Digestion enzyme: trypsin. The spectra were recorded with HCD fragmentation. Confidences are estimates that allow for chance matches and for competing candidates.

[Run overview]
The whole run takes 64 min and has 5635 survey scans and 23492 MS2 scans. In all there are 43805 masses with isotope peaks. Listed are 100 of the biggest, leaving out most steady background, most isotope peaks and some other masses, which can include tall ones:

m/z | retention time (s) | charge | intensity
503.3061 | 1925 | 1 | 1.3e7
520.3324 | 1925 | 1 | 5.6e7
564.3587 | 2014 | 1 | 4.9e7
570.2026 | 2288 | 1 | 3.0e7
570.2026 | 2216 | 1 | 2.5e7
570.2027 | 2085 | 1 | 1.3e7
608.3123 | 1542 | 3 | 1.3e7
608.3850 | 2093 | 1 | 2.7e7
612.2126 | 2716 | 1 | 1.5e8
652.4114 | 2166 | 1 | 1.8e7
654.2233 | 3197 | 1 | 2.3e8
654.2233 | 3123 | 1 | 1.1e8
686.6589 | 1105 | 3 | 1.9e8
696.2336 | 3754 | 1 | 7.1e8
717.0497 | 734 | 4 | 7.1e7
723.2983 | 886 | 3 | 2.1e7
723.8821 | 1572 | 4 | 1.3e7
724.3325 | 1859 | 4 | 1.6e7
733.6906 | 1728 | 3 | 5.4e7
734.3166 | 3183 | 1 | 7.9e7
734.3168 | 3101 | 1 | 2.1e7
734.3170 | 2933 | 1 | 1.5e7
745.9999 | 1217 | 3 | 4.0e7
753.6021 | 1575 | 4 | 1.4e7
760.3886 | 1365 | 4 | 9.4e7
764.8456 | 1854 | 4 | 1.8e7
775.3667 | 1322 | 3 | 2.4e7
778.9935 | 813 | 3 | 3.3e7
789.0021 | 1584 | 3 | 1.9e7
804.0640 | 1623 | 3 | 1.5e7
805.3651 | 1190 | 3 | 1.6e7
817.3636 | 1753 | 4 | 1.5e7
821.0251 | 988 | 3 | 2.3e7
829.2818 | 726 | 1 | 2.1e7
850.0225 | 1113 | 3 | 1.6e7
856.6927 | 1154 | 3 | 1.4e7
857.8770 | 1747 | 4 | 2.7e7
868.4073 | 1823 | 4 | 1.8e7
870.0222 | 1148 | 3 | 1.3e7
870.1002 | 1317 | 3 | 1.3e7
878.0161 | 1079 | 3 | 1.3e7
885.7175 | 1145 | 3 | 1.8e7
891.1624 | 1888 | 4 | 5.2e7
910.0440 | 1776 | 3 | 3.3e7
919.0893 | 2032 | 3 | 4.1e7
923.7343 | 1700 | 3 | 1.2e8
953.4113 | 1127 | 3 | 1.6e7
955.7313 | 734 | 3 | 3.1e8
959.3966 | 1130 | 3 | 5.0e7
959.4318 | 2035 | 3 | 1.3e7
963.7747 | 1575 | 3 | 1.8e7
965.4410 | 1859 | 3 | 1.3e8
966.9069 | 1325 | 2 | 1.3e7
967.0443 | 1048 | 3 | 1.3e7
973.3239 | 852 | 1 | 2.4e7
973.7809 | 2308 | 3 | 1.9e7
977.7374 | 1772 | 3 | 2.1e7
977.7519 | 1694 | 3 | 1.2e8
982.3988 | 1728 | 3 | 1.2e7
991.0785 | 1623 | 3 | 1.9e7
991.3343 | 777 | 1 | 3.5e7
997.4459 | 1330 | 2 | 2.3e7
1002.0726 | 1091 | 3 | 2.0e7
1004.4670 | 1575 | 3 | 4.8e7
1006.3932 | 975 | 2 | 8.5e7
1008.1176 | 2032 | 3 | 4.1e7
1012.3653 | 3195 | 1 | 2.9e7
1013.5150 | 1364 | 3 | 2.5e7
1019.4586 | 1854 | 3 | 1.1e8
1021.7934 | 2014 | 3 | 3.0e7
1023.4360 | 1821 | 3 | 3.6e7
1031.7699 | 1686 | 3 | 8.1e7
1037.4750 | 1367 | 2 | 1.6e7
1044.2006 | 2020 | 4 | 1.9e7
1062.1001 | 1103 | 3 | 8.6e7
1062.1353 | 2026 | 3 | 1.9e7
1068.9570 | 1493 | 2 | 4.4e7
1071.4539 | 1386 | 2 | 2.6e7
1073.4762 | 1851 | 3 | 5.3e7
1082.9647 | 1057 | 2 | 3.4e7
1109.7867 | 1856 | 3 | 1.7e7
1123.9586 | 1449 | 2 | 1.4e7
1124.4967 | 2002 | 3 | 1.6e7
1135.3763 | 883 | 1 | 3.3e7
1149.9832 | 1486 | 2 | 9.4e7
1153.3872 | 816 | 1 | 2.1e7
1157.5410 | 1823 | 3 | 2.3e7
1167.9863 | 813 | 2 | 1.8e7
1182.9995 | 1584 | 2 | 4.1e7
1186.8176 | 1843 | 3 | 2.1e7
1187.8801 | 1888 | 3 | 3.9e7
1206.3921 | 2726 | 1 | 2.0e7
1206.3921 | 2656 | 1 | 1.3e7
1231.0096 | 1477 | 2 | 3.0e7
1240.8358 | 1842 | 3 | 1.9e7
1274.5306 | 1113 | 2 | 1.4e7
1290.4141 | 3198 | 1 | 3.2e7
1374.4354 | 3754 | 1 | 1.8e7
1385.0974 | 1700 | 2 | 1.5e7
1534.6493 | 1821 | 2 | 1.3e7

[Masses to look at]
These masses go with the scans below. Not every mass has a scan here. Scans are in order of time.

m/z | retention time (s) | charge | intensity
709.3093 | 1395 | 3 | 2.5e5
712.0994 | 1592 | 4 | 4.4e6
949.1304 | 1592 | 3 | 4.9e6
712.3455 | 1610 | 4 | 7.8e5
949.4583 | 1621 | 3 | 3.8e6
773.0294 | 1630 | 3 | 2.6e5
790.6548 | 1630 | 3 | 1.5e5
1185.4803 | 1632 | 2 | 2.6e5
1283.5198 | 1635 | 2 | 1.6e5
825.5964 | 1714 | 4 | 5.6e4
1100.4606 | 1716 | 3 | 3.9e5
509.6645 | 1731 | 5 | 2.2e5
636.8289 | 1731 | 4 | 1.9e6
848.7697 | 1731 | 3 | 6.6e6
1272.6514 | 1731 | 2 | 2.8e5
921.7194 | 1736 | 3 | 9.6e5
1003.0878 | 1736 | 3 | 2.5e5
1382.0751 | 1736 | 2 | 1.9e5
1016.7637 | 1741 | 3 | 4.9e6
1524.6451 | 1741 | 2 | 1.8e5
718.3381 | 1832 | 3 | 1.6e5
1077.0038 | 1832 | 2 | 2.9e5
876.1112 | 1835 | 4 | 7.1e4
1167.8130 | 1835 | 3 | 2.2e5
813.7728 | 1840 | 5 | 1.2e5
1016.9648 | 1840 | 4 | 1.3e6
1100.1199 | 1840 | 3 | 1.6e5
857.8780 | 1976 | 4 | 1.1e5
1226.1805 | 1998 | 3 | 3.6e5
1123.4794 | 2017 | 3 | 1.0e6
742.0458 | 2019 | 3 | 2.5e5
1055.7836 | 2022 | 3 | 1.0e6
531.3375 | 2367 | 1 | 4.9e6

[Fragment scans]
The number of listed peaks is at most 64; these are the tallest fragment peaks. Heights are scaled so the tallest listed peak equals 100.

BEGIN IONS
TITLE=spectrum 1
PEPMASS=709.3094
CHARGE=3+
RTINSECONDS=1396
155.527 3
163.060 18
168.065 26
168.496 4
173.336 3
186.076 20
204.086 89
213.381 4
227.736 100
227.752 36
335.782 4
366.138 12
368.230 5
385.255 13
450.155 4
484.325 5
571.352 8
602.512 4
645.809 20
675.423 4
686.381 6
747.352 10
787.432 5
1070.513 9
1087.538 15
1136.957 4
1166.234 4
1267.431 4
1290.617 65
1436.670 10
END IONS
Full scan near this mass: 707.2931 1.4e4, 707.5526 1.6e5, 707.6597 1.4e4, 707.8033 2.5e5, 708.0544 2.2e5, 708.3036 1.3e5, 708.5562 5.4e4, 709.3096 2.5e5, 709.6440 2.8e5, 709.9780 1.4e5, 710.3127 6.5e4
Ions assigned:
385.255,y3 +PLR
484.325,y4 +V
571.352,y5 +S
686.381,y6 +D
787.432,y7 +T
368.230,y3-NH3
168.065,HexNAc-2H2O
186.076,HexNAc-H2O
204.086,HexNAc
366.138,HexHexNAc
645.809,Y1 2+
747.352,Y2 2+
1087.538,Y0
1290.617,Y1
1436.670,Y1+Fuc
Top candidate: DN(+1038.38)ATDSVPLR
Reliability: strong

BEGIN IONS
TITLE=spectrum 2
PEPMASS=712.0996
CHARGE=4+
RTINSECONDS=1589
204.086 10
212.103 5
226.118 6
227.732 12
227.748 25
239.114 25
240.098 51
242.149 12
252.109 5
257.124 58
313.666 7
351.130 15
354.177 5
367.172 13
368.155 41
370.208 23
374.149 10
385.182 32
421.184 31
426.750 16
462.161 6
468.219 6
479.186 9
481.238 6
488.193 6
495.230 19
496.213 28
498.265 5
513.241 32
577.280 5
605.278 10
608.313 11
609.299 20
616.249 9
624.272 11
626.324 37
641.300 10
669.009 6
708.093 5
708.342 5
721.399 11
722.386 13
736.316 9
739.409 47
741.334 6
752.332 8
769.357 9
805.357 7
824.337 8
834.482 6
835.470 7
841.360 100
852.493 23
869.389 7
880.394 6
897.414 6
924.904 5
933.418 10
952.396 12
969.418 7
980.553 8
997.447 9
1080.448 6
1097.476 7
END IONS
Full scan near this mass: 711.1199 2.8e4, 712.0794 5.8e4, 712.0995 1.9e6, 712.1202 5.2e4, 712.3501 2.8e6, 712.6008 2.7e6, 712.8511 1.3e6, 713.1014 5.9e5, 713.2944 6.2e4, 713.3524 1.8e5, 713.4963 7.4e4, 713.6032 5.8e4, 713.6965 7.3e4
Ions assigned:
374.149,y3 +HMS
488.193,y4 +N
616.249,y5 +Q
841.360,y7 +PQ
421.184,y7 2+
969.418,y8 +Q
1097.476,y9 +Q
741.334,y12 2+ +QQQ
805.357,y13 2+ +Q
869.389,y14 2+ +Q
933.418,y15 2+ +Q
997.447,y16 2+ +Q
257.124,b2 +QQ
385.182,b3 +Q
513.241,b4 +Q
626.324,b5 +L
739.409,b6 +L
852.493,b7 +I
980.553,b8 +Q
824.337,y7-NH3
952.396,y8-NH3
1080.448,y9-NH3
924.904,y15-NH3 2+
239.114,b2-H2O
240.098,b2-NH3
367.172,b3-H2O
368.155,b3-NH3
495.230,b4-H2O
496.213,b4-NH3
608.313,b5-H2O
609.299,b5-NH3
721.399,b6-H2O
722.386,b6-NH3
834.482,b7-H2O
835.470,b7-NH3
226.118,int QP
242.149,int QL
252.109,int NH
354.177,int QQP
370.208,int QQL
468.219,int PQQN
498.265,int QQQL
605.278,int PQQNH
736.316,int PQQNHM
Top candidate: QQQQLLIQQQQQQQQQPQQNHMS
Reliability: very strong

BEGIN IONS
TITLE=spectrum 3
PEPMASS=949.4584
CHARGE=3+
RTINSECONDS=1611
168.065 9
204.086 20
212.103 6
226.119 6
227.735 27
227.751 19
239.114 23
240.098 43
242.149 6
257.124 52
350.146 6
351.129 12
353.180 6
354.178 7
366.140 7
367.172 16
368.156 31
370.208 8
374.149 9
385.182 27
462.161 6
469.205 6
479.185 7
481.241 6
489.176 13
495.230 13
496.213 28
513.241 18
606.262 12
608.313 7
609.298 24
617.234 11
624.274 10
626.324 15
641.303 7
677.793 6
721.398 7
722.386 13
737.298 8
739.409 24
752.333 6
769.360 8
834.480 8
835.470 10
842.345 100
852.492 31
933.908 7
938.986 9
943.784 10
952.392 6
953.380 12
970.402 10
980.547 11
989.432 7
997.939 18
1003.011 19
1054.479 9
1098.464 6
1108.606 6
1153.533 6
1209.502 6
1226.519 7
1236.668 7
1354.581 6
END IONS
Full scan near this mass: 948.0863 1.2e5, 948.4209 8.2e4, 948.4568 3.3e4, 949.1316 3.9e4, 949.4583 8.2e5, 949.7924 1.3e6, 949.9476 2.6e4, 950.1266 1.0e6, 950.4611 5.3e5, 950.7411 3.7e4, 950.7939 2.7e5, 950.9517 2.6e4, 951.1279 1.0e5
Against scan 2, the neutral mass is about 0.98 Da heavier. Recurring here: that scan's b2, b3, b4, b5, b6, b7, b8 and y3. Moved by the same mass: that scan's y4 to 489.176, y5 to 617.234, y7 to 842.345, y8 to 970.402, y9 to 1098.464.
Ions assigned:
374.149,y3 +HMS
489.176,y4 +N(+0.98)
617.234,y5 +Q
842.345,y7 +PQ
970.402,y8 +Q
1098.464,y9 +Q
1226.519,y10 +Q
1354.581,y11 +Q
677.793,y11 2+
933.908,y15 2+
997.939,y16 2+ +Q
1054.479,y17 2+ +I
257.124,b2 +QQ
385.182,b3 +Q
513.241,b4 +Q
626.324,b5 +L
739.409,b6 +L
852.492,b7 +I
980.547,b8 +Q
1108.606,b9 +Q
1236.668,b10 +Q
952.392,y8-H2O
953.380,y8-NH3
1209.502,y10-NH3
989.432,y16-NH3 2+
239.114,b2-H2O
240.098,b2-NH3
367.172,b3-H2O
368.156,b3-NH3
495.230,b4-H2O
496.213,b4-NH3
608.313,b5-H2O
609.298,b5-NH3
721.398,b6-H2O
722.386,b6-NH3
834.480,b7-H2O
835.470,b7-NH3
943.784,precursor-NH3 3+
226.119,int QP
242.149,int QL
354.178,int QQP
370.208,int QQL
469.205,int PQQN(+0.98)
606.262,int PQQN(+0.98)H
737.298,int PQQN(+0.98)HM
Top candidate: QQQQLLIQQQQQQQQQPQQN(+0.98)HMS
Reliability: very strong

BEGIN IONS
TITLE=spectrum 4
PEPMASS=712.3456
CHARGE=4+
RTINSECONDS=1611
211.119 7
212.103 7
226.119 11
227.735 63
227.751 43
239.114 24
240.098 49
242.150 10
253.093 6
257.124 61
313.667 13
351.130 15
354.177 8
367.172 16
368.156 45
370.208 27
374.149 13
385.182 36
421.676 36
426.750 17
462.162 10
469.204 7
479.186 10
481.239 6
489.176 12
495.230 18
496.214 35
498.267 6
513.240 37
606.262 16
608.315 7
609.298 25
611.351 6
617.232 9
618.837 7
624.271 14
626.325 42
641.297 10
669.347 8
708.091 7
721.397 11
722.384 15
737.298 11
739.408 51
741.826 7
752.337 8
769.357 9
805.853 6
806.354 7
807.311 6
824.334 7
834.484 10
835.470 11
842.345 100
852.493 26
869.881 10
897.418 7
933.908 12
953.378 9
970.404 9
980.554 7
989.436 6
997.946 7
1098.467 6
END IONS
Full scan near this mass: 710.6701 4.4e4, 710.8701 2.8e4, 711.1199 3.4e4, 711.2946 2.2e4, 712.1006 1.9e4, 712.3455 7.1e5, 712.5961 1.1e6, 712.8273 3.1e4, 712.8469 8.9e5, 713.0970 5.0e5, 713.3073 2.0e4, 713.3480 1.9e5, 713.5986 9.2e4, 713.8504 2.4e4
Same neutral mass as scan 3, at another charge and at about the same time. Recurring here: scan 3's y3, y4, y5, y7, y8, y9, y15 2+ and y16 2+.
Ions assigned:
374.149,y3 +HMS
489.176,y4 +N(+0.98)
617.232,y5 +Q
842.345,y7 +PQ
421.676,y7 2+
970.404,y8 +Q
1098.467,y9 +Q
741.826,y12 2+ +QQQ
805.853,y13 2+ +Q
869.881,y14 2+ +Q
933.908,y15 2+ +Q
997.946,y16 2+ +Q
257.124,b2 +QQ
385.182,b3 +Q
513.240,b4 +Q
626.325,b5 +L
739.408,b6 +L
852.493,b7 +I
980.554,b8 +Q
824.334,y7-H2O
953.378,y8-NH3
239.114,b2-H2O
240.098,b2-NH3
367.172,b3-H2O
368.156,b3-NH3
495.230,b4-H2O
496.214,b4-NH3
608.315,b5-H2O
609.298,b5-NH3
721.397,b6-H2O
722.384,b6-NH3
834.484,b7-H2O
835.470,b7-NH3
708.091,precursor-NH3 4+
226.119,int QP
242.150,int QL
253.093,int N(+0.98)H
354.177,int QQP
370.208,int QQL
469.204,int PQQN(+0.98)
498.267,int QQQL
606.262,int PQQN(+0.98)H
737.298,int PQQN(+0.98)HM
806.354,y13 2+ isotope
Top candidate: QQQQLLIQQQQQQQQQPQQN(+0.98)HMS
Reliability: very strong

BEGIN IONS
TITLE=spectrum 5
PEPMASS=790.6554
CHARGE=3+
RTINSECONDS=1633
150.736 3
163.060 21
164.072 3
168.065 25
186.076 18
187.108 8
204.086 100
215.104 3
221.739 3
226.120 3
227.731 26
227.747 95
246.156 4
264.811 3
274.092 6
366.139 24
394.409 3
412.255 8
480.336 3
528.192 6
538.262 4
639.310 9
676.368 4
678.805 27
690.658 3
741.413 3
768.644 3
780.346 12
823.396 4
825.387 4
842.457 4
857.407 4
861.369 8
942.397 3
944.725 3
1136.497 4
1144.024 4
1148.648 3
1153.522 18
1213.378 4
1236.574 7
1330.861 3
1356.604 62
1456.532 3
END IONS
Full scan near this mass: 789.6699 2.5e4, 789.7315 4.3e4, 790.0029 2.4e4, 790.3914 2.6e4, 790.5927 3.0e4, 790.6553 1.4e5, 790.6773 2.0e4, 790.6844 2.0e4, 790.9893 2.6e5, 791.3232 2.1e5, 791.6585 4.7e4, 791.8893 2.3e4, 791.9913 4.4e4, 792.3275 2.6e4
Ions assigned:
246.156,y2 +AR
538.262,y4 +YE
639.310,y5 +T
825.387,y6 +W
215.104,b2 +DV
187.108,a2
168.065,HexNAc-2H2O
186.076,HexNAc-H2O
204.086,HexNAc
366.139,HexHexNAc
528.192,Hex2HexNAc
678.805,Y1 2+
780.346,Y2 2+
861.369,Y3 2+
942.397,Y4 2+
1153.522,Y0
1356.604,Y1
Top candidate: DVN(+1216.42)WTYEAR
Reliability: strong

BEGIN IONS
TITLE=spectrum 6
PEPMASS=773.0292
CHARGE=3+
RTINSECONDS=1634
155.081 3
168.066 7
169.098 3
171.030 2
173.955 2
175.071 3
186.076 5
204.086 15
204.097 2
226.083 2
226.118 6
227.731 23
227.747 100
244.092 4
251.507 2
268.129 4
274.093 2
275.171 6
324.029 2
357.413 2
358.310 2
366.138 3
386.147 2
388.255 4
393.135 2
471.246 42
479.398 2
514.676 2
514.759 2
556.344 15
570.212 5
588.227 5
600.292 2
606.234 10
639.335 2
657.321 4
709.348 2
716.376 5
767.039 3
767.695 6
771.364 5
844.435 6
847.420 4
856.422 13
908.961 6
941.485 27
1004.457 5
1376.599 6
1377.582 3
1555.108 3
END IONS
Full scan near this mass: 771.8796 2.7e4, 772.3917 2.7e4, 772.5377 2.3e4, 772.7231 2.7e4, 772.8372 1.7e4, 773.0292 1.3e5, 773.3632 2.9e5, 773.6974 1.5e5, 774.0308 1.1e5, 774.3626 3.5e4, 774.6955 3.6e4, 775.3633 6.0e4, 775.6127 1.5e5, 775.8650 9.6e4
Ions assigned:
275.171,y3 +GAK
388.255,y4 +L
556.344,y6 +PA
716.376,y7 +C(+57.02)
844.435,y9 +GA
941.485,y10 +P
471.246,y10 2+
514.759,y11 2+ +S
600.292,y14 2+ +GGG
657.321,y16 2+ +GG
856.422,y20 2+
175.071,b2 +SS
606.234,b7
1004.457,b11
1376.599,b17
847.420,y20-H2O 2+
244.092,b3-H2O
588.227,b7-H2O
155.081,int PG
169.098,int PA
226.118,int PGA
386.147,int PGAC(+57.02)
Top candidate: SSSSGAEPSTLGGGGGSPGAC(+57.02)PALGAK
Reliability: strong

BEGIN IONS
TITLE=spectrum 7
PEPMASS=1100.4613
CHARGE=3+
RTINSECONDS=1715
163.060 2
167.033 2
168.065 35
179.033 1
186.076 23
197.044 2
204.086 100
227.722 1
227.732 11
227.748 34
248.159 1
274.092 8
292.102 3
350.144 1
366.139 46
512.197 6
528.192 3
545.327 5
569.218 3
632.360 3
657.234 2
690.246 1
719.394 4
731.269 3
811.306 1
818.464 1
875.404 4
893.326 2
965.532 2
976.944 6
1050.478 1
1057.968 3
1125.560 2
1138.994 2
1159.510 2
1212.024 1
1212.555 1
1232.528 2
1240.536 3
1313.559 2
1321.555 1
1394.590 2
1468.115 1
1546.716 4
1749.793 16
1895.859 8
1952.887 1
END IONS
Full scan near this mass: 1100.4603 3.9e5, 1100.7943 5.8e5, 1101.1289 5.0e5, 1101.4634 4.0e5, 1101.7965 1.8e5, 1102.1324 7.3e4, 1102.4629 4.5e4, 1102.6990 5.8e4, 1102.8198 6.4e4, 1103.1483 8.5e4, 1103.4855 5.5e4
Ions assigned:
248.159,y2 +TK
545.327,y5 +PSI
632.360,y6 +S
719.394,y7 +S
818.464,y8 +V
965.532,y9 +F
1125.560,y10 +C(+57.02)
811.306,b7-NH3
168.065,HexNAc-2H2O
186.076,HexNAc-H2O
204.086,HexNAc
366.139,HexHexNAc
512.197,HexHexNAcFuc
528.192,Hex2HexNAc
875.404,Y1 2+
976.944,Y2 2+
1057.968,Y3 2+
1138.994,Y4 2+
1546.716,Y0
1749.793,Y1
1895.859,Y1+Fuc
1952.887,Y2
Top candidate: GNYSC(+57.02)FVSSPSITK plus an N-glycan near 1753 Da; its composition is open
Reliability: strong

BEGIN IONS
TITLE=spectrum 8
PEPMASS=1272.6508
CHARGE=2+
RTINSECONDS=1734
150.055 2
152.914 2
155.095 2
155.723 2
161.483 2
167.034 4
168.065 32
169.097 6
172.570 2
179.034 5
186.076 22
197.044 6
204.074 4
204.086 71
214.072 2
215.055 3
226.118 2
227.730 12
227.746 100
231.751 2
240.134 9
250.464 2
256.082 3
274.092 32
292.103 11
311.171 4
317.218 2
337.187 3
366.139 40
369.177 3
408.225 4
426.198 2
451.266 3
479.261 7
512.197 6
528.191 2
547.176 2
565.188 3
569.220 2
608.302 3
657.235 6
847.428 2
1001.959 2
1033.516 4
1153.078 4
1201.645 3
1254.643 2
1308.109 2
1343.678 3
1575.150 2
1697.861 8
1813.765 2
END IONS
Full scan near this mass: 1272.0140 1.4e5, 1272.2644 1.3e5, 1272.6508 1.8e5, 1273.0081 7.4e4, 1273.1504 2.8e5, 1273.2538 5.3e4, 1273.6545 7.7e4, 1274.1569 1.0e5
Ions assigned:
317.218,y3 +AVK
1201.645,y12
1033.516,y21 2+
1153.078,y24 2+ +PAA
169.097,b2 +AP
240.134,b3 +A
337.187,b4 +P
408.225,b5 +A
479.261,b6 +A
847.428,b10
1697.861,b19
451.266,a6
Top candidate: APAPAAPAAEPQAEAPVASSEQSVAVK
Reliability: strong

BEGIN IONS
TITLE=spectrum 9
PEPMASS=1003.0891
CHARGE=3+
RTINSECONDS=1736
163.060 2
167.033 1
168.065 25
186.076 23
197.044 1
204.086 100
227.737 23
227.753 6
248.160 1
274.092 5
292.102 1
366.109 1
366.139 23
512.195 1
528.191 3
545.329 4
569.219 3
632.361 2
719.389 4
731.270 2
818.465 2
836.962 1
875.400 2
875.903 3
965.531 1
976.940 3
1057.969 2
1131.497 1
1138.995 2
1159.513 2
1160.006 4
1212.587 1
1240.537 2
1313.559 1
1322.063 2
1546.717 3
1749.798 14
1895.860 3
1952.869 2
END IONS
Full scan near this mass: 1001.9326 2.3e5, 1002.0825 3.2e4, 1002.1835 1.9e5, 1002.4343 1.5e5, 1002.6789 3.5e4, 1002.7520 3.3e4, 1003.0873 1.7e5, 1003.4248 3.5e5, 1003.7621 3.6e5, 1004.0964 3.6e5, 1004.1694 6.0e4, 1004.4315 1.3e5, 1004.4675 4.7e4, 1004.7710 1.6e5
Ions assigned:
248.160,y2 +TK
545.329,y5 +PSI
632.361,y6 +S
719.389,y7 +S
818.465,y8 +V
965.531,y9 +F
1212.587,y11 +SC(+57.02)
168.065,HexNAc-2H2O
186.076,HexNAc-H2O
204.086,HexNAc
366.139,HexHexNAc
528.191,Hex2HexNAc
875.400,Y1 2+
976.940,Y2 2+
1057.969,Y3 2+
1138.995,Y4 2+
1546.717,Y0
1749.798,Y1
1952.869,Y2
875.903,Y1 2+ isotope
Top candidate: GNYSC(+57.02)FVSSPSITK, glycosylated (about 1461 Da of glycan, composition uncertain)
Reliability: strong

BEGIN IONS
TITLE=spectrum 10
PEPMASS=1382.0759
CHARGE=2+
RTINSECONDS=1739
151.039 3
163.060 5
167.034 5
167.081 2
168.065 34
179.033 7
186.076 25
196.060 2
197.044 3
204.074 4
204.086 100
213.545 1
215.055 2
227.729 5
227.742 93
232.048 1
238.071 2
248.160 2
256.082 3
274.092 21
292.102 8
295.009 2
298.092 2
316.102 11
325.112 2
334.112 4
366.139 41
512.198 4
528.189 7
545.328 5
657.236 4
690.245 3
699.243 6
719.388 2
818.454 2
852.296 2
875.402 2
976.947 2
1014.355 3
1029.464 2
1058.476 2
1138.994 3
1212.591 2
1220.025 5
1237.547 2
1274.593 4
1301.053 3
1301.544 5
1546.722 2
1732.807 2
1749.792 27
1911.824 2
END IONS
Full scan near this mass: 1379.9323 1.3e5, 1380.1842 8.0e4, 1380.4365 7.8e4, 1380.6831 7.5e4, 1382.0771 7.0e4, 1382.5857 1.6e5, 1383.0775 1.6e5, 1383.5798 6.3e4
Ions assigned:
248.160,y2 +TK
545.328,y5 +PSI
719.388,y7 +SS
818.454,y8 +V
1212.591,y11 +SC(+57.02)F
168.065,HexNAc-2H2O
186.076,HexNAc-H2O
204.086,HexNAc
366.139,HexHexNAc
528.189,Hex2HexNAc
875.402,Y1 2+
976.947,Y2 2+
1138.994,Y4 2+
1220.025,Y5 2+
1546.722,Y0
1749.792,Y1
Top candidate: GNYSC(+57.02)FVSSPSITK carrying about 1216 Da of N-glycan of unsettled composition
Reliability: strong

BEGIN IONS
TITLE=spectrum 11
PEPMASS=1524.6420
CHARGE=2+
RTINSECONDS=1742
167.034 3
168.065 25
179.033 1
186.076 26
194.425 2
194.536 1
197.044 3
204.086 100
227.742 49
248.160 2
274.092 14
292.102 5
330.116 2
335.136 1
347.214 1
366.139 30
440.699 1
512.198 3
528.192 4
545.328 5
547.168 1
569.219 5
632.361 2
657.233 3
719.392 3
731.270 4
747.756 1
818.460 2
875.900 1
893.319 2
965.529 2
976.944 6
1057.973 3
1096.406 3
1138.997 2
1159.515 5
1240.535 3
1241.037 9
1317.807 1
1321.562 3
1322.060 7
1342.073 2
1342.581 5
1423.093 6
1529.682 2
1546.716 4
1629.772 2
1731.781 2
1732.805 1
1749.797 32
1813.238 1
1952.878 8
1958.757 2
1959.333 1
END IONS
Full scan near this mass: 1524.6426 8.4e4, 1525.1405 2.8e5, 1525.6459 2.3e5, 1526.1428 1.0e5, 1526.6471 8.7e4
Ions assigned:
248.160,y2 +TK
545.328,y5 +PSI
632.361,y6 +S
719.392,y7 +S
818.460,y8 +V
965.529,y9 +F
335.136,b3 +GNY
168.065,HexNAc-2H2O
186.076,HexNAc-H2O
204.086,HexNAc
366.139,HexHexNAc
528.192,Hex2HexNAc
976.944,Y2 2+
1057.973,Y3 2+
1138.997,Y4 2+
1546.716,Y0
1749.797,Y1
1952.878,Y2
Top candidate: GNYSC(+57.02)FVSSPSITK with an N-glycan of about 1502 Da, composition not settled
Reliability: strong

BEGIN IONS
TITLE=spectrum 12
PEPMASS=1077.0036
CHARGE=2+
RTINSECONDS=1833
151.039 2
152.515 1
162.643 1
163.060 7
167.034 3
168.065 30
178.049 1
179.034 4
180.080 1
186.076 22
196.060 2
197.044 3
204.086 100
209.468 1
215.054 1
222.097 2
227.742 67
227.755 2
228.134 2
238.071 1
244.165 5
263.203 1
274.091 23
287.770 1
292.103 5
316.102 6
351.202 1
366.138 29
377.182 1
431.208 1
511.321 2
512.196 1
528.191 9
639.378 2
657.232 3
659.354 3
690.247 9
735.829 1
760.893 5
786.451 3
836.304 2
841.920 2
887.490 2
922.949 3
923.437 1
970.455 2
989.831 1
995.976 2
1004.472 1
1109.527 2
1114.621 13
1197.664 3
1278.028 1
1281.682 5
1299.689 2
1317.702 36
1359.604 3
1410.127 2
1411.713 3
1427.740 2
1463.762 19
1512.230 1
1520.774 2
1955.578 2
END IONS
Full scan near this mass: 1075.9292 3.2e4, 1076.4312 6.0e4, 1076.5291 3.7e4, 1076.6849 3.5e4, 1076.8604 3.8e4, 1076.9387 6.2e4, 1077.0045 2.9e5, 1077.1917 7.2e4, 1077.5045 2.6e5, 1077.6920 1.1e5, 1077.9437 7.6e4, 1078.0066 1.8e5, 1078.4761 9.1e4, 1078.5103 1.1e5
Ions assigned:
244.165,y2 +PK
511.321,y5 +GPL
639.378,y6 +Q
786.451,y7 +F
887.490,y8 +T
228.134,b2 +NL
168.065,HexNAc-2H2O
186.076,HexNAc-H2O
204.086,HexNAc
366.138,HexHexNAc
512.196,HexHexNAcFuc
528.191,Hex2HexNAc
659.354,Y1 2+
760.893,Y2 2+
841.920,Y3 2+
922.949,Y4 2+
1114.621,Y0
1317.702,Y1
1463.762,Y1+Fuc
1520.774,Y2
377.182,int TFQ
Top candidate: NLTFQGPLPK carrying about 1038 Da of N-glycan of unsettled composition
Reliability: strong

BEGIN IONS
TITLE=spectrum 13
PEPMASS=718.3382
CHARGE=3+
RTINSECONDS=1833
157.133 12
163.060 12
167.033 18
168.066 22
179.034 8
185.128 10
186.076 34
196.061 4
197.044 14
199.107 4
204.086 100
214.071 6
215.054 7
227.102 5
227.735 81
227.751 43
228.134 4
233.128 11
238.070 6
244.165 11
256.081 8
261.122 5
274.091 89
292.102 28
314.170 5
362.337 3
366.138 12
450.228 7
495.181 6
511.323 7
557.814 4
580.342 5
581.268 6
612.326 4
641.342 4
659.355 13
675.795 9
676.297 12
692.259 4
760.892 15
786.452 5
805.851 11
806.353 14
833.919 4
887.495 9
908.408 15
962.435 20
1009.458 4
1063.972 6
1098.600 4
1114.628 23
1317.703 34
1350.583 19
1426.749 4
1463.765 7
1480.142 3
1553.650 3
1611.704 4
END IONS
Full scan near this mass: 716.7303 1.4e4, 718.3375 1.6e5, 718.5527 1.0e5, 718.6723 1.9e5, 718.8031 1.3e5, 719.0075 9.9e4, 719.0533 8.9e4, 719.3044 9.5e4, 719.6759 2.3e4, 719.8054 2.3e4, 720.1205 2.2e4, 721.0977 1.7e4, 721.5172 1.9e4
Ions assigned:
244.165,y2 +PK
511.323,y5 +GPL
786.452,y7 +FQ
887.495,y8 +T
228.134,b2 +NL
168.066,HexNAc-2H2O
186.076,HexNAc-H2O
204.086,HexNAc
366.138,HexHexNAc
557.814,Y0 2+
659.355,Y1 2+
760.892,Y2 2+
833.919,Y2+Fuc 2+
1114.628,Y0
1317.703,Y1
1463.765,Y1+Fuc
Top candidate: NLTFQGPLPK with an N-glycan of about 1038 Da, composition not settled
Reliability: strong

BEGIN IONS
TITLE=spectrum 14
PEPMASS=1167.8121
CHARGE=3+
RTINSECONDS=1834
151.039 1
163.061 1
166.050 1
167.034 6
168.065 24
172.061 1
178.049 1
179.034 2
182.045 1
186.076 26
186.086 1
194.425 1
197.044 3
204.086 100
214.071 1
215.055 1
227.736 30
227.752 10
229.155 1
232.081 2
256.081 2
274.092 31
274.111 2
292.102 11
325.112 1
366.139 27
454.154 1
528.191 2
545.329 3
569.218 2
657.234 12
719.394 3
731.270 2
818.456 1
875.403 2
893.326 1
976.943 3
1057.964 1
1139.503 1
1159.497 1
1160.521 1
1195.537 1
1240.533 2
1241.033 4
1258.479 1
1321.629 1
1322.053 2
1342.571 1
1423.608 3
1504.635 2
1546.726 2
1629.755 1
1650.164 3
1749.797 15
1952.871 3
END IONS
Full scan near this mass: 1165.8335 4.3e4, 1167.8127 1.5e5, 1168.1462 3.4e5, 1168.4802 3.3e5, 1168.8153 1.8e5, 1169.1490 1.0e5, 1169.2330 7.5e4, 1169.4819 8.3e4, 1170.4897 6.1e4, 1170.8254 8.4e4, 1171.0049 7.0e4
Ions assigned:
545.329,y5
719.394,y7 +SS
818.456,y8 +V
168.065,HexNAc-2H2O
186.076,HexNAc-H2O
204.086,HexNAc
274.092,NeuAc-H2O
292.102,NeuAc
366.139,HexHexNAc
528.191,Hex2HexNAc
657.234,HexHexNAcNeuAc
875.403,Y1 2+
976.943,Y2 2+
1057.964,Y3 2+
1546.726,Y0
1749.797,Y1
1952.871,Y2
Top candidate: GN(+1954.70)YSC(+57.02)FVSSPSITK
Reliability: strong

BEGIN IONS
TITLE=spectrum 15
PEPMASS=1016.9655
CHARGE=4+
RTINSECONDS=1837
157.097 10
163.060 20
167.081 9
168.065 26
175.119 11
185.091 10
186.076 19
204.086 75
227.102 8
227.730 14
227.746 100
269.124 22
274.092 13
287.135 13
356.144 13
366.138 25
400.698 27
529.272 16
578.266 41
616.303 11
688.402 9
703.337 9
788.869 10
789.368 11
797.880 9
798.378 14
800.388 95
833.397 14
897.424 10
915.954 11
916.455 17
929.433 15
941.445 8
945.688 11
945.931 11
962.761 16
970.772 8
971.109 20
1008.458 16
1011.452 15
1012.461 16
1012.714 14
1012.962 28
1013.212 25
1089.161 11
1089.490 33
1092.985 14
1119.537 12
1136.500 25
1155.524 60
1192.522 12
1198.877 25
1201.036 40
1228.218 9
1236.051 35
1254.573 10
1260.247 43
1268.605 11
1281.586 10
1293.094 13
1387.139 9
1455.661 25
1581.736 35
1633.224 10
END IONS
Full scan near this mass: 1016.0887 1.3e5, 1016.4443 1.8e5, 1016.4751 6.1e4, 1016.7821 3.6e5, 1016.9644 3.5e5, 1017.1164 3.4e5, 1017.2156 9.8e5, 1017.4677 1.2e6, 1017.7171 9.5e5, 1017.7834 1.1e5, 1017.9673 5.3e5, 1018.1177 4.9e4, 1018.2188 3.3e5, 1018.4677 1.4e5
Ions assigned:
175.119,y1 +R
529.272,y4 +PQE
616.303,y5 +S
703.337,y6 +S
800.388,y7 +P
400.698,y7 2+
929.433,y8 +E
1155.524,y10 +PE
578.266,y10 2+
1268.605,y11 +L
1581.736,y14 +PSE
1011.452,y18 2+
1092.985,y19 2+ +Y
1136.500,y20 2+ +S
1236.051,y22 2+ +AQ
1198.877,y33 3+
1260.247,y35 3+ +PS
287.135,b3 +ASQ
797.880,b16 2+
833.397,b17 2+ +A
897.424,b18 2+ +Q
1455.661,b28 2+
970.772,b28 3+
1633.224,b31 2+ +PEE
1089.161,b31 3+
1254.573,b36 3+
269.124,b3-H2O
788.869,b16-H2O 2+
789.368,b16-NH3 2+
1012.461,precursor-H2O 4+
1012.714,precursor-NH3 4+
157.097,int PS-CO
167.081,int PS-H2O
185.091,int PS
227.102,int PE
356.144,int PEE
798.378,b16 2+ isotope
971.109,b28 3+ isotope
1012.962,precursor-NH3 4+ isotope
1013.212,precursor-NH3 4+ 2nd isotope
1089.490,b31 3+ isotope
Top candidate: ASQPSPPAHEAGYSTLAQSYTSDHPSELPEEPSSPQER
Reliability: strong

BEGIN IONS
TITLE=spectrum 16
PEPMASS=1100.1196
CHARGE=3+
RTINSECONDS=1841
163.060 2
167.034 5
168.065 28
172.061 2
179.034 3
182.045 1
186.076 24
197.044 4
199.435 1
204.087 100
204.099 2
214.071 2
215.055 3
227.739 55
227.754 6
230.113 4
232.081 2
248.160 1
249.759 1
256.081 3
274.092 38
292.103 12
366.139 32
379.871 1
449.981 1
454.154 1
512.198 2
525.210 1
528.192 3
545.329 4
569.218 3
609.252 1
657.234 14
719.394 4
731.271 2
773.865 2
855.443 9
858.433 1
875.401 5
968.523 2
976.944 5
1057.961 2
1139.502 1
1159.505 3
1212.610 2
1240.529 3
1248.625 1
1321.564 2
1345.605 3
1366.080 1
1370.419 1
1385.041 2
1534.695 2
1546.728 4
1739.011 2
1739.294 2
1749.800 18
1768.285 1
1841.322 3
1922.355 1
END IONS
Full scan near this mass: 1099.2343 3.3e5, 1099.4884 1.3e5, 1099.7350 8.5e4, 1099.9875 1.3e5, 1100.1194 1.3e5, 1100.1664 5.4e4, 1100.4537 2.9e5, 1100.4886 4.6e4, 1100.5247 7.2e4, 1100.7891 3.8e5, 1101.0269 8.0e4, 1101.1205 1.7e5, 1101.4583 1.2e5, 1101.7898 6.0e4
Ions assigned:
248.160,y2 +TK
545.329,y5 +PSI
719.394,y7 +SS
1212.610,y11
168.065,HexNAc-2H2O
186.076,HexNAc-H2O
204.087,HexNAc
274.092,NeuAc-H2O
292.103,NeuAc
366.139,HexHexNAc
528.192,Hex2HexNAc
657.234,HexHexNAcNeuAc
773.865,Y0 2+
875.401,Y1 2+
976.944,Y2 2+
1057.961,Y3 2+
1546.728,Y0
1749.800,Y1
Top candidate: GNYSC(+57.02)FVSSPSITK with an N-glycan of about 1752 Da, composition not settled
Reliability: strong

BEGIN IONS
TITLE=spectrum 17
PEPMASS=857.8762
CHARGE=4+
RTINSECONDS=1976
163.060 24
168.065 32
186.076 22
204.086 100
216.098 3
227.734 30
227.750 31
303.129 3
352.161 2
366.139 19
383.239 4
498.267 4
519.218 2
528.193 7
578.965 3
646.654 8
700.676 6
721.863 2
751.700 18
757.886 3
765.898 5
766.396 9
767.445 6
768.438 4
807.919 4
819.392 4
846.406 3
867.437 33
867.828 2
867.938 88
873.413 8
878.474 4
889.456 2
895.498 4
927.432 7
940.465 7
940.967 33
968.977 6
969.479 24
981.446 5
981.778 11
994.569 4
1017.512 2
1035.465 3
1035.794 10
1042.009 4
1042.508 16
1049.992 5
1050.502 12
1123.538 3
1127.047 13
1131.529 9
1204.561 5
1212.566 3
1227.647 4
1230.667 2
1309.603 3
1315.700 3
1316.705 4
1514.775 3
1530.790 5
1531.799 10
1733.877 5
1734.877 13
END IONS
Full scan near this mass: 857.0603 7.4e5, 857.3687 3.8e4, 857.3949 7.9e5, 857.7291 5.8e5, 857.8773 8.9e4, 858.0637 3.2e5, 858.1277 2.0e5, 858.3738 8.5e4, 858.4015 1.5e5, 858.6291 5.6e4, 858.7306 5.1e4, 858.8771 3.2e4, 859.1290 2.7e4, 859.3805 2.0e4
Ions assigned:
383.239,y3 +HVK
498.267,y4 +D
767.445,y7 +GLV
895.498,y8 +Q
994.569,y9 +V
1315.700,y12 +SSF
216.098,b2 +TN
303.129,b3 +S
878.474,y8-NH3
519.218,b5-H2O
1131.529,b11-NH3
168.065,HexNAc-2H2O
186.076,HexNAc-H2O
204.086,HexNAc
366.139,HexHexNAc
528.193,Hex2HexNAc
765.898,Y0 2+
867.437,Y1 2+
940.465,Y1+Fuc 2+
968.977,Y2 2+
1042.009,Y2+Fuc 2+
1049.992,Y3 2+
1530.790,Y0
1733.877,Y1
352.161,int VDH
1050.502,Y3 2+ isotope
1316.705,y12 isotope
Top candidate: TNSSFVQGLVDHVK plus an N-glycan near 1898 Da; its composition is open
Reliability: strong

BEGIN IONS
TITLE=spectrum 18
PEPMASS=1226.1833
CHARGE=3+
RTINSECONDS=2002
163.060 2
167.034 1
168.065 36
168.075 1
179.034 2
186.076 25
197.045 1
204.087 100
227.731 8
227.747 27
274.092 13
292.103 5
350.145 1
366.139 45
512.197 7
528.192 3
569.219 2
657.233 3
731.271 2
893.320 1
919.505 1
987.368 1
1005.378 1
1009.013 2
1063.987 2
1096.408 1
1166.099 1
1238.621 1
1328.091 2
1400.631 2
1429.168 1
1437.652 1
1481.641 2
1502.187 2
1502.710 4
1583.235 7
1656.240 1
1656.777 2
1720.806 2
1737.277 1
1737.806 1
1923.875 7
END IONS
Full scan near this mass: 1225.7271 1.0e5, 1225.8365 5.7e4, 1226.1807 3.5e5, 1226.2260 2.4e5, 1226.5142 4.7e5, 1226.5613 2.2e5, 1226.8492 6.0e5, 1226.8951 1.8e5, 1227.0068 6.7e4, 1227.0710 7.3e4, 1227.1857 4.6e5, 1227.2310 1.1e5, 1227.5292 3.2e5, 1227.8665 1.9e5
Ions assigned: no assignments
Top candidate: unidentified

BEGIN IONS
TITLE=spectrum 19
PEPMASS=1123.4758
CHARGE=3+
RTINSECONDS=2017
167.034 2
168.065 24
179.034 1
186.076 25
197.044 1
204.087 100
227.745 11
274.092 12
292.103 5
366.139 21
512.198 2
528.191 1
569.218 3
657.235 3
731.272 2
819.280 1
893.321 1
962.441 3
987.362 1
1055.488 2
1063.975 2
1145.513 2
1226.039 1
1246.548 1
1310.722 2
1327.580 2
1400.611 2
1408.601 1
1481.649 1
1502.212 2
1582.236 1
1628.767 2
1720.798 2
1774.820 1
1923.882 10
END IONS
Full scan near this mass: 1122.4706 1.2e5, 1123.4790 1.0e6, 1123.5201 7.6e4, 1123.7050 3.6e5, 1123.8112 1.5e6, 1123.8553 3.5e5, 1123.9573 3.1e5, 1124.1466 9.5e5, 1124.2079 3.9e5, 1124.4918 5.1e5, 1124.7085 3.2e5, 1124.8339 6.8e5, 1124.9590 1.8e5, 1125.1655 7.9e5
Ions assigned: no assignments
Top candidate: not identified

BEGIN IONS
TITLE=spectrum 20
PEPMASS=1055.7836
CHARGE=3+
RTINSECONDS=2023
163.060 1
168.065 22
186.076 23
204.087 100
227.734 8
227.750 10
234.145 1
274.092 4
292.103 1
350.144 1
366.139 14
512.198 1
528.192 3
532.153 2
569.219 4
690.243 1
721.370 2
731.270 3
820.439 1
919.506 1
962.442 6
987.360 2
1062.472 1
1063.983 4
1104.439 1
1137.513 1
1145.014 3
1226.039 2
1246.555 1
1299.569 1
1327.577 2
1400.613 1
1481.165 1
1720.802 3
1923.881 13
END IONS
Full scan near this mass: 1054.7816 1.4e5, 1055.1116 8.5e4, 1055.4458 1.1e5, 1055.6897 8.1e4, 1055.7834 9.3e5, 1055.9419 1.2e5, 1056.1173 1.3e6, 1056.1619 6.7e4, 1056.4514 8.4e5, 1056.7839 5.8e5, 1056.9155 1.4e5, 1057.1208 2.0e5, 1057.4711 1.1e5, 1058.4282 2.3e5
Ions assigned:
234.145,y2 +SK
532.153,b5
1104.439,b10
987.360,b9-H2O
168.065,HexNAc-2H2O
186.076,HexNAc-H2O
204.087,HexNAc
366.139,HexHexNAc
512.198,HexHexNAcFuc
528.192,Hex2HexNAc
962.442,Y1 2+
1063.983,Y2 2+
1145.014,Y3 2+
1226.039,Y4 2+
1720.802,Y0
1923.881,Y1
Top candidate: DGDDEWTSVVVANVSK, glycosylated (about 1445 Da of glycan, composition uncertain)
Reliability: strong

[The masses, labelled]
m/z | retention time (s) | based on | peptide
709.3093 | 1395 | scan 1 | DN(+1038.38)ATDSVPLR
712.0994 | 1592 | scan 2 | QQQQLLIQQQQQQQQQPQQNHMS
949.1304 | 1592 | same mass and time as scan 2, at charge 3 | QQQQLLIQQQQQQQQQPQQNHMS
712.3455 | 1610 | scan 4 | QQQQLLIQQQQQQQQQPQQN(+0.98)HMS
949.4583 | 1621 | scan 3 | QQQQLLIQQQQQQQQQPQQN(+0.98)HMS
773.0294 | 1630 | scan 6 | SSSSGAEPSTLGGGGGSPGAC(+57.02)PALGAK
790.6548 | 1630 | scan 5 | DVN(+1216.42)WTYEAR
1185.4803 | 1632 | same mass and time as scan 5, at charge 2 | DVN(+1216.42)WTYEAR
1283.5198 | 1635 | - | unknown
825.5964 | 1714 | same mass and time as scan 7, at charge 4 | GNYSC(+57.02)FVSSPSITK with an N-glycan of about 1753 Da, composition not settled
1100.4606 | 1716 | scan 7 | GNYSC(+57.02)FVSSPSITK, glycosylated (about 1753 Da of glycan, composition uncertain)
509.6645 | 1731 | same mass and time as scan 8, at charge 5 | APAPAAPAAEPQAEAPVASSEQSVAVK
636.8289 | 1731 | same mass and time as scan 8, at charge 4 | APAPAAPAAEPQAEAPVASSEQSVAVK
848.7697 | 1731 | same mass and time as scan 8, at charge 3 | APAPAAPAAEPQAEAPVASSEQSVAVK
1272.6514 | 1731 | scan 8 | APAPAAPAAEPQAEAPVASSEQSVAVK
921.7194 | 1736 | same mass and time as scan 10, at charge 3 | GNYSC(+57.02)FVSSPSITK carrying about 1216 Da of N-glycan of unsettled composition
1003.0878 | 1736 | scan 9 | GNYSC(+57.02)FVSSPSITK carrying about 1461 Da of N-glycan of unsettled composition
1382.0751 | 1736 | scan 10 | GNYSC(+57.02)FVSSPSITK with an N-glycan of about 1216 Da, composition not settled
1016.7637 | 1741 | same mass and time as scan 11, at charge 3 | GNYSC(+57.02)FVSSPSITK, glycosylated (about 1502 Da of glycan, composition uncertain)
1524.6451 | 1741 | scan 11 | GNYSC(+57.02)FVSSPSITK carrying about 1502 Da of N-glycan of unsettled composition
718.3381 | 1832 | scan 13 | NLTFQGPLPK carrying about 1038 Da of N-glycan of unsettled composition
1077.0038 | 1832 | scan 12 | NLTFQGPLPK with an N-glycan of about 1038 Da, composition not settled
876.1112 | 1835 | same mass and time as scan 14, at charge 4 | GN(+1954.70)YSC(+57.02)FVSSPSITK
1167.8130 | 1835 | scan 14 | GN(+1954.70)YSC(+57.02)FVSSPSITK
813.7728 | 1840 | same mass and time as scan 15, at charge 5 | ASQPSPPAHEAGYSTLAQSYTSDHPSELPEEPSSPQER
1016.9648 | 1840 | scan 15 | ASQPSPPAHEAGYSTLAQSYTSDHPSELPEEPSSPQER
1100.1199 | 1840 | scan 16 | GNYSC(+57.02)FVSSPSITK with an N-glycan of about 1752 Da, composition not settled
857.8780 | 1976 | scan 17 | TNSSFVQGLVDHVK carrying about 1898 Da of N-glycan of unsettled composition
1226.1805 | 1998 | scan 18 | unknown
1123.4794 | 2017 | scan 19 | unknown
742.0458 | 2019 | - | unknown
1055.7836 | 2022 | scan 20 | DGDDEWTSVVVANVSK carrying about 1445 Da of N-glycan of unsettled composition
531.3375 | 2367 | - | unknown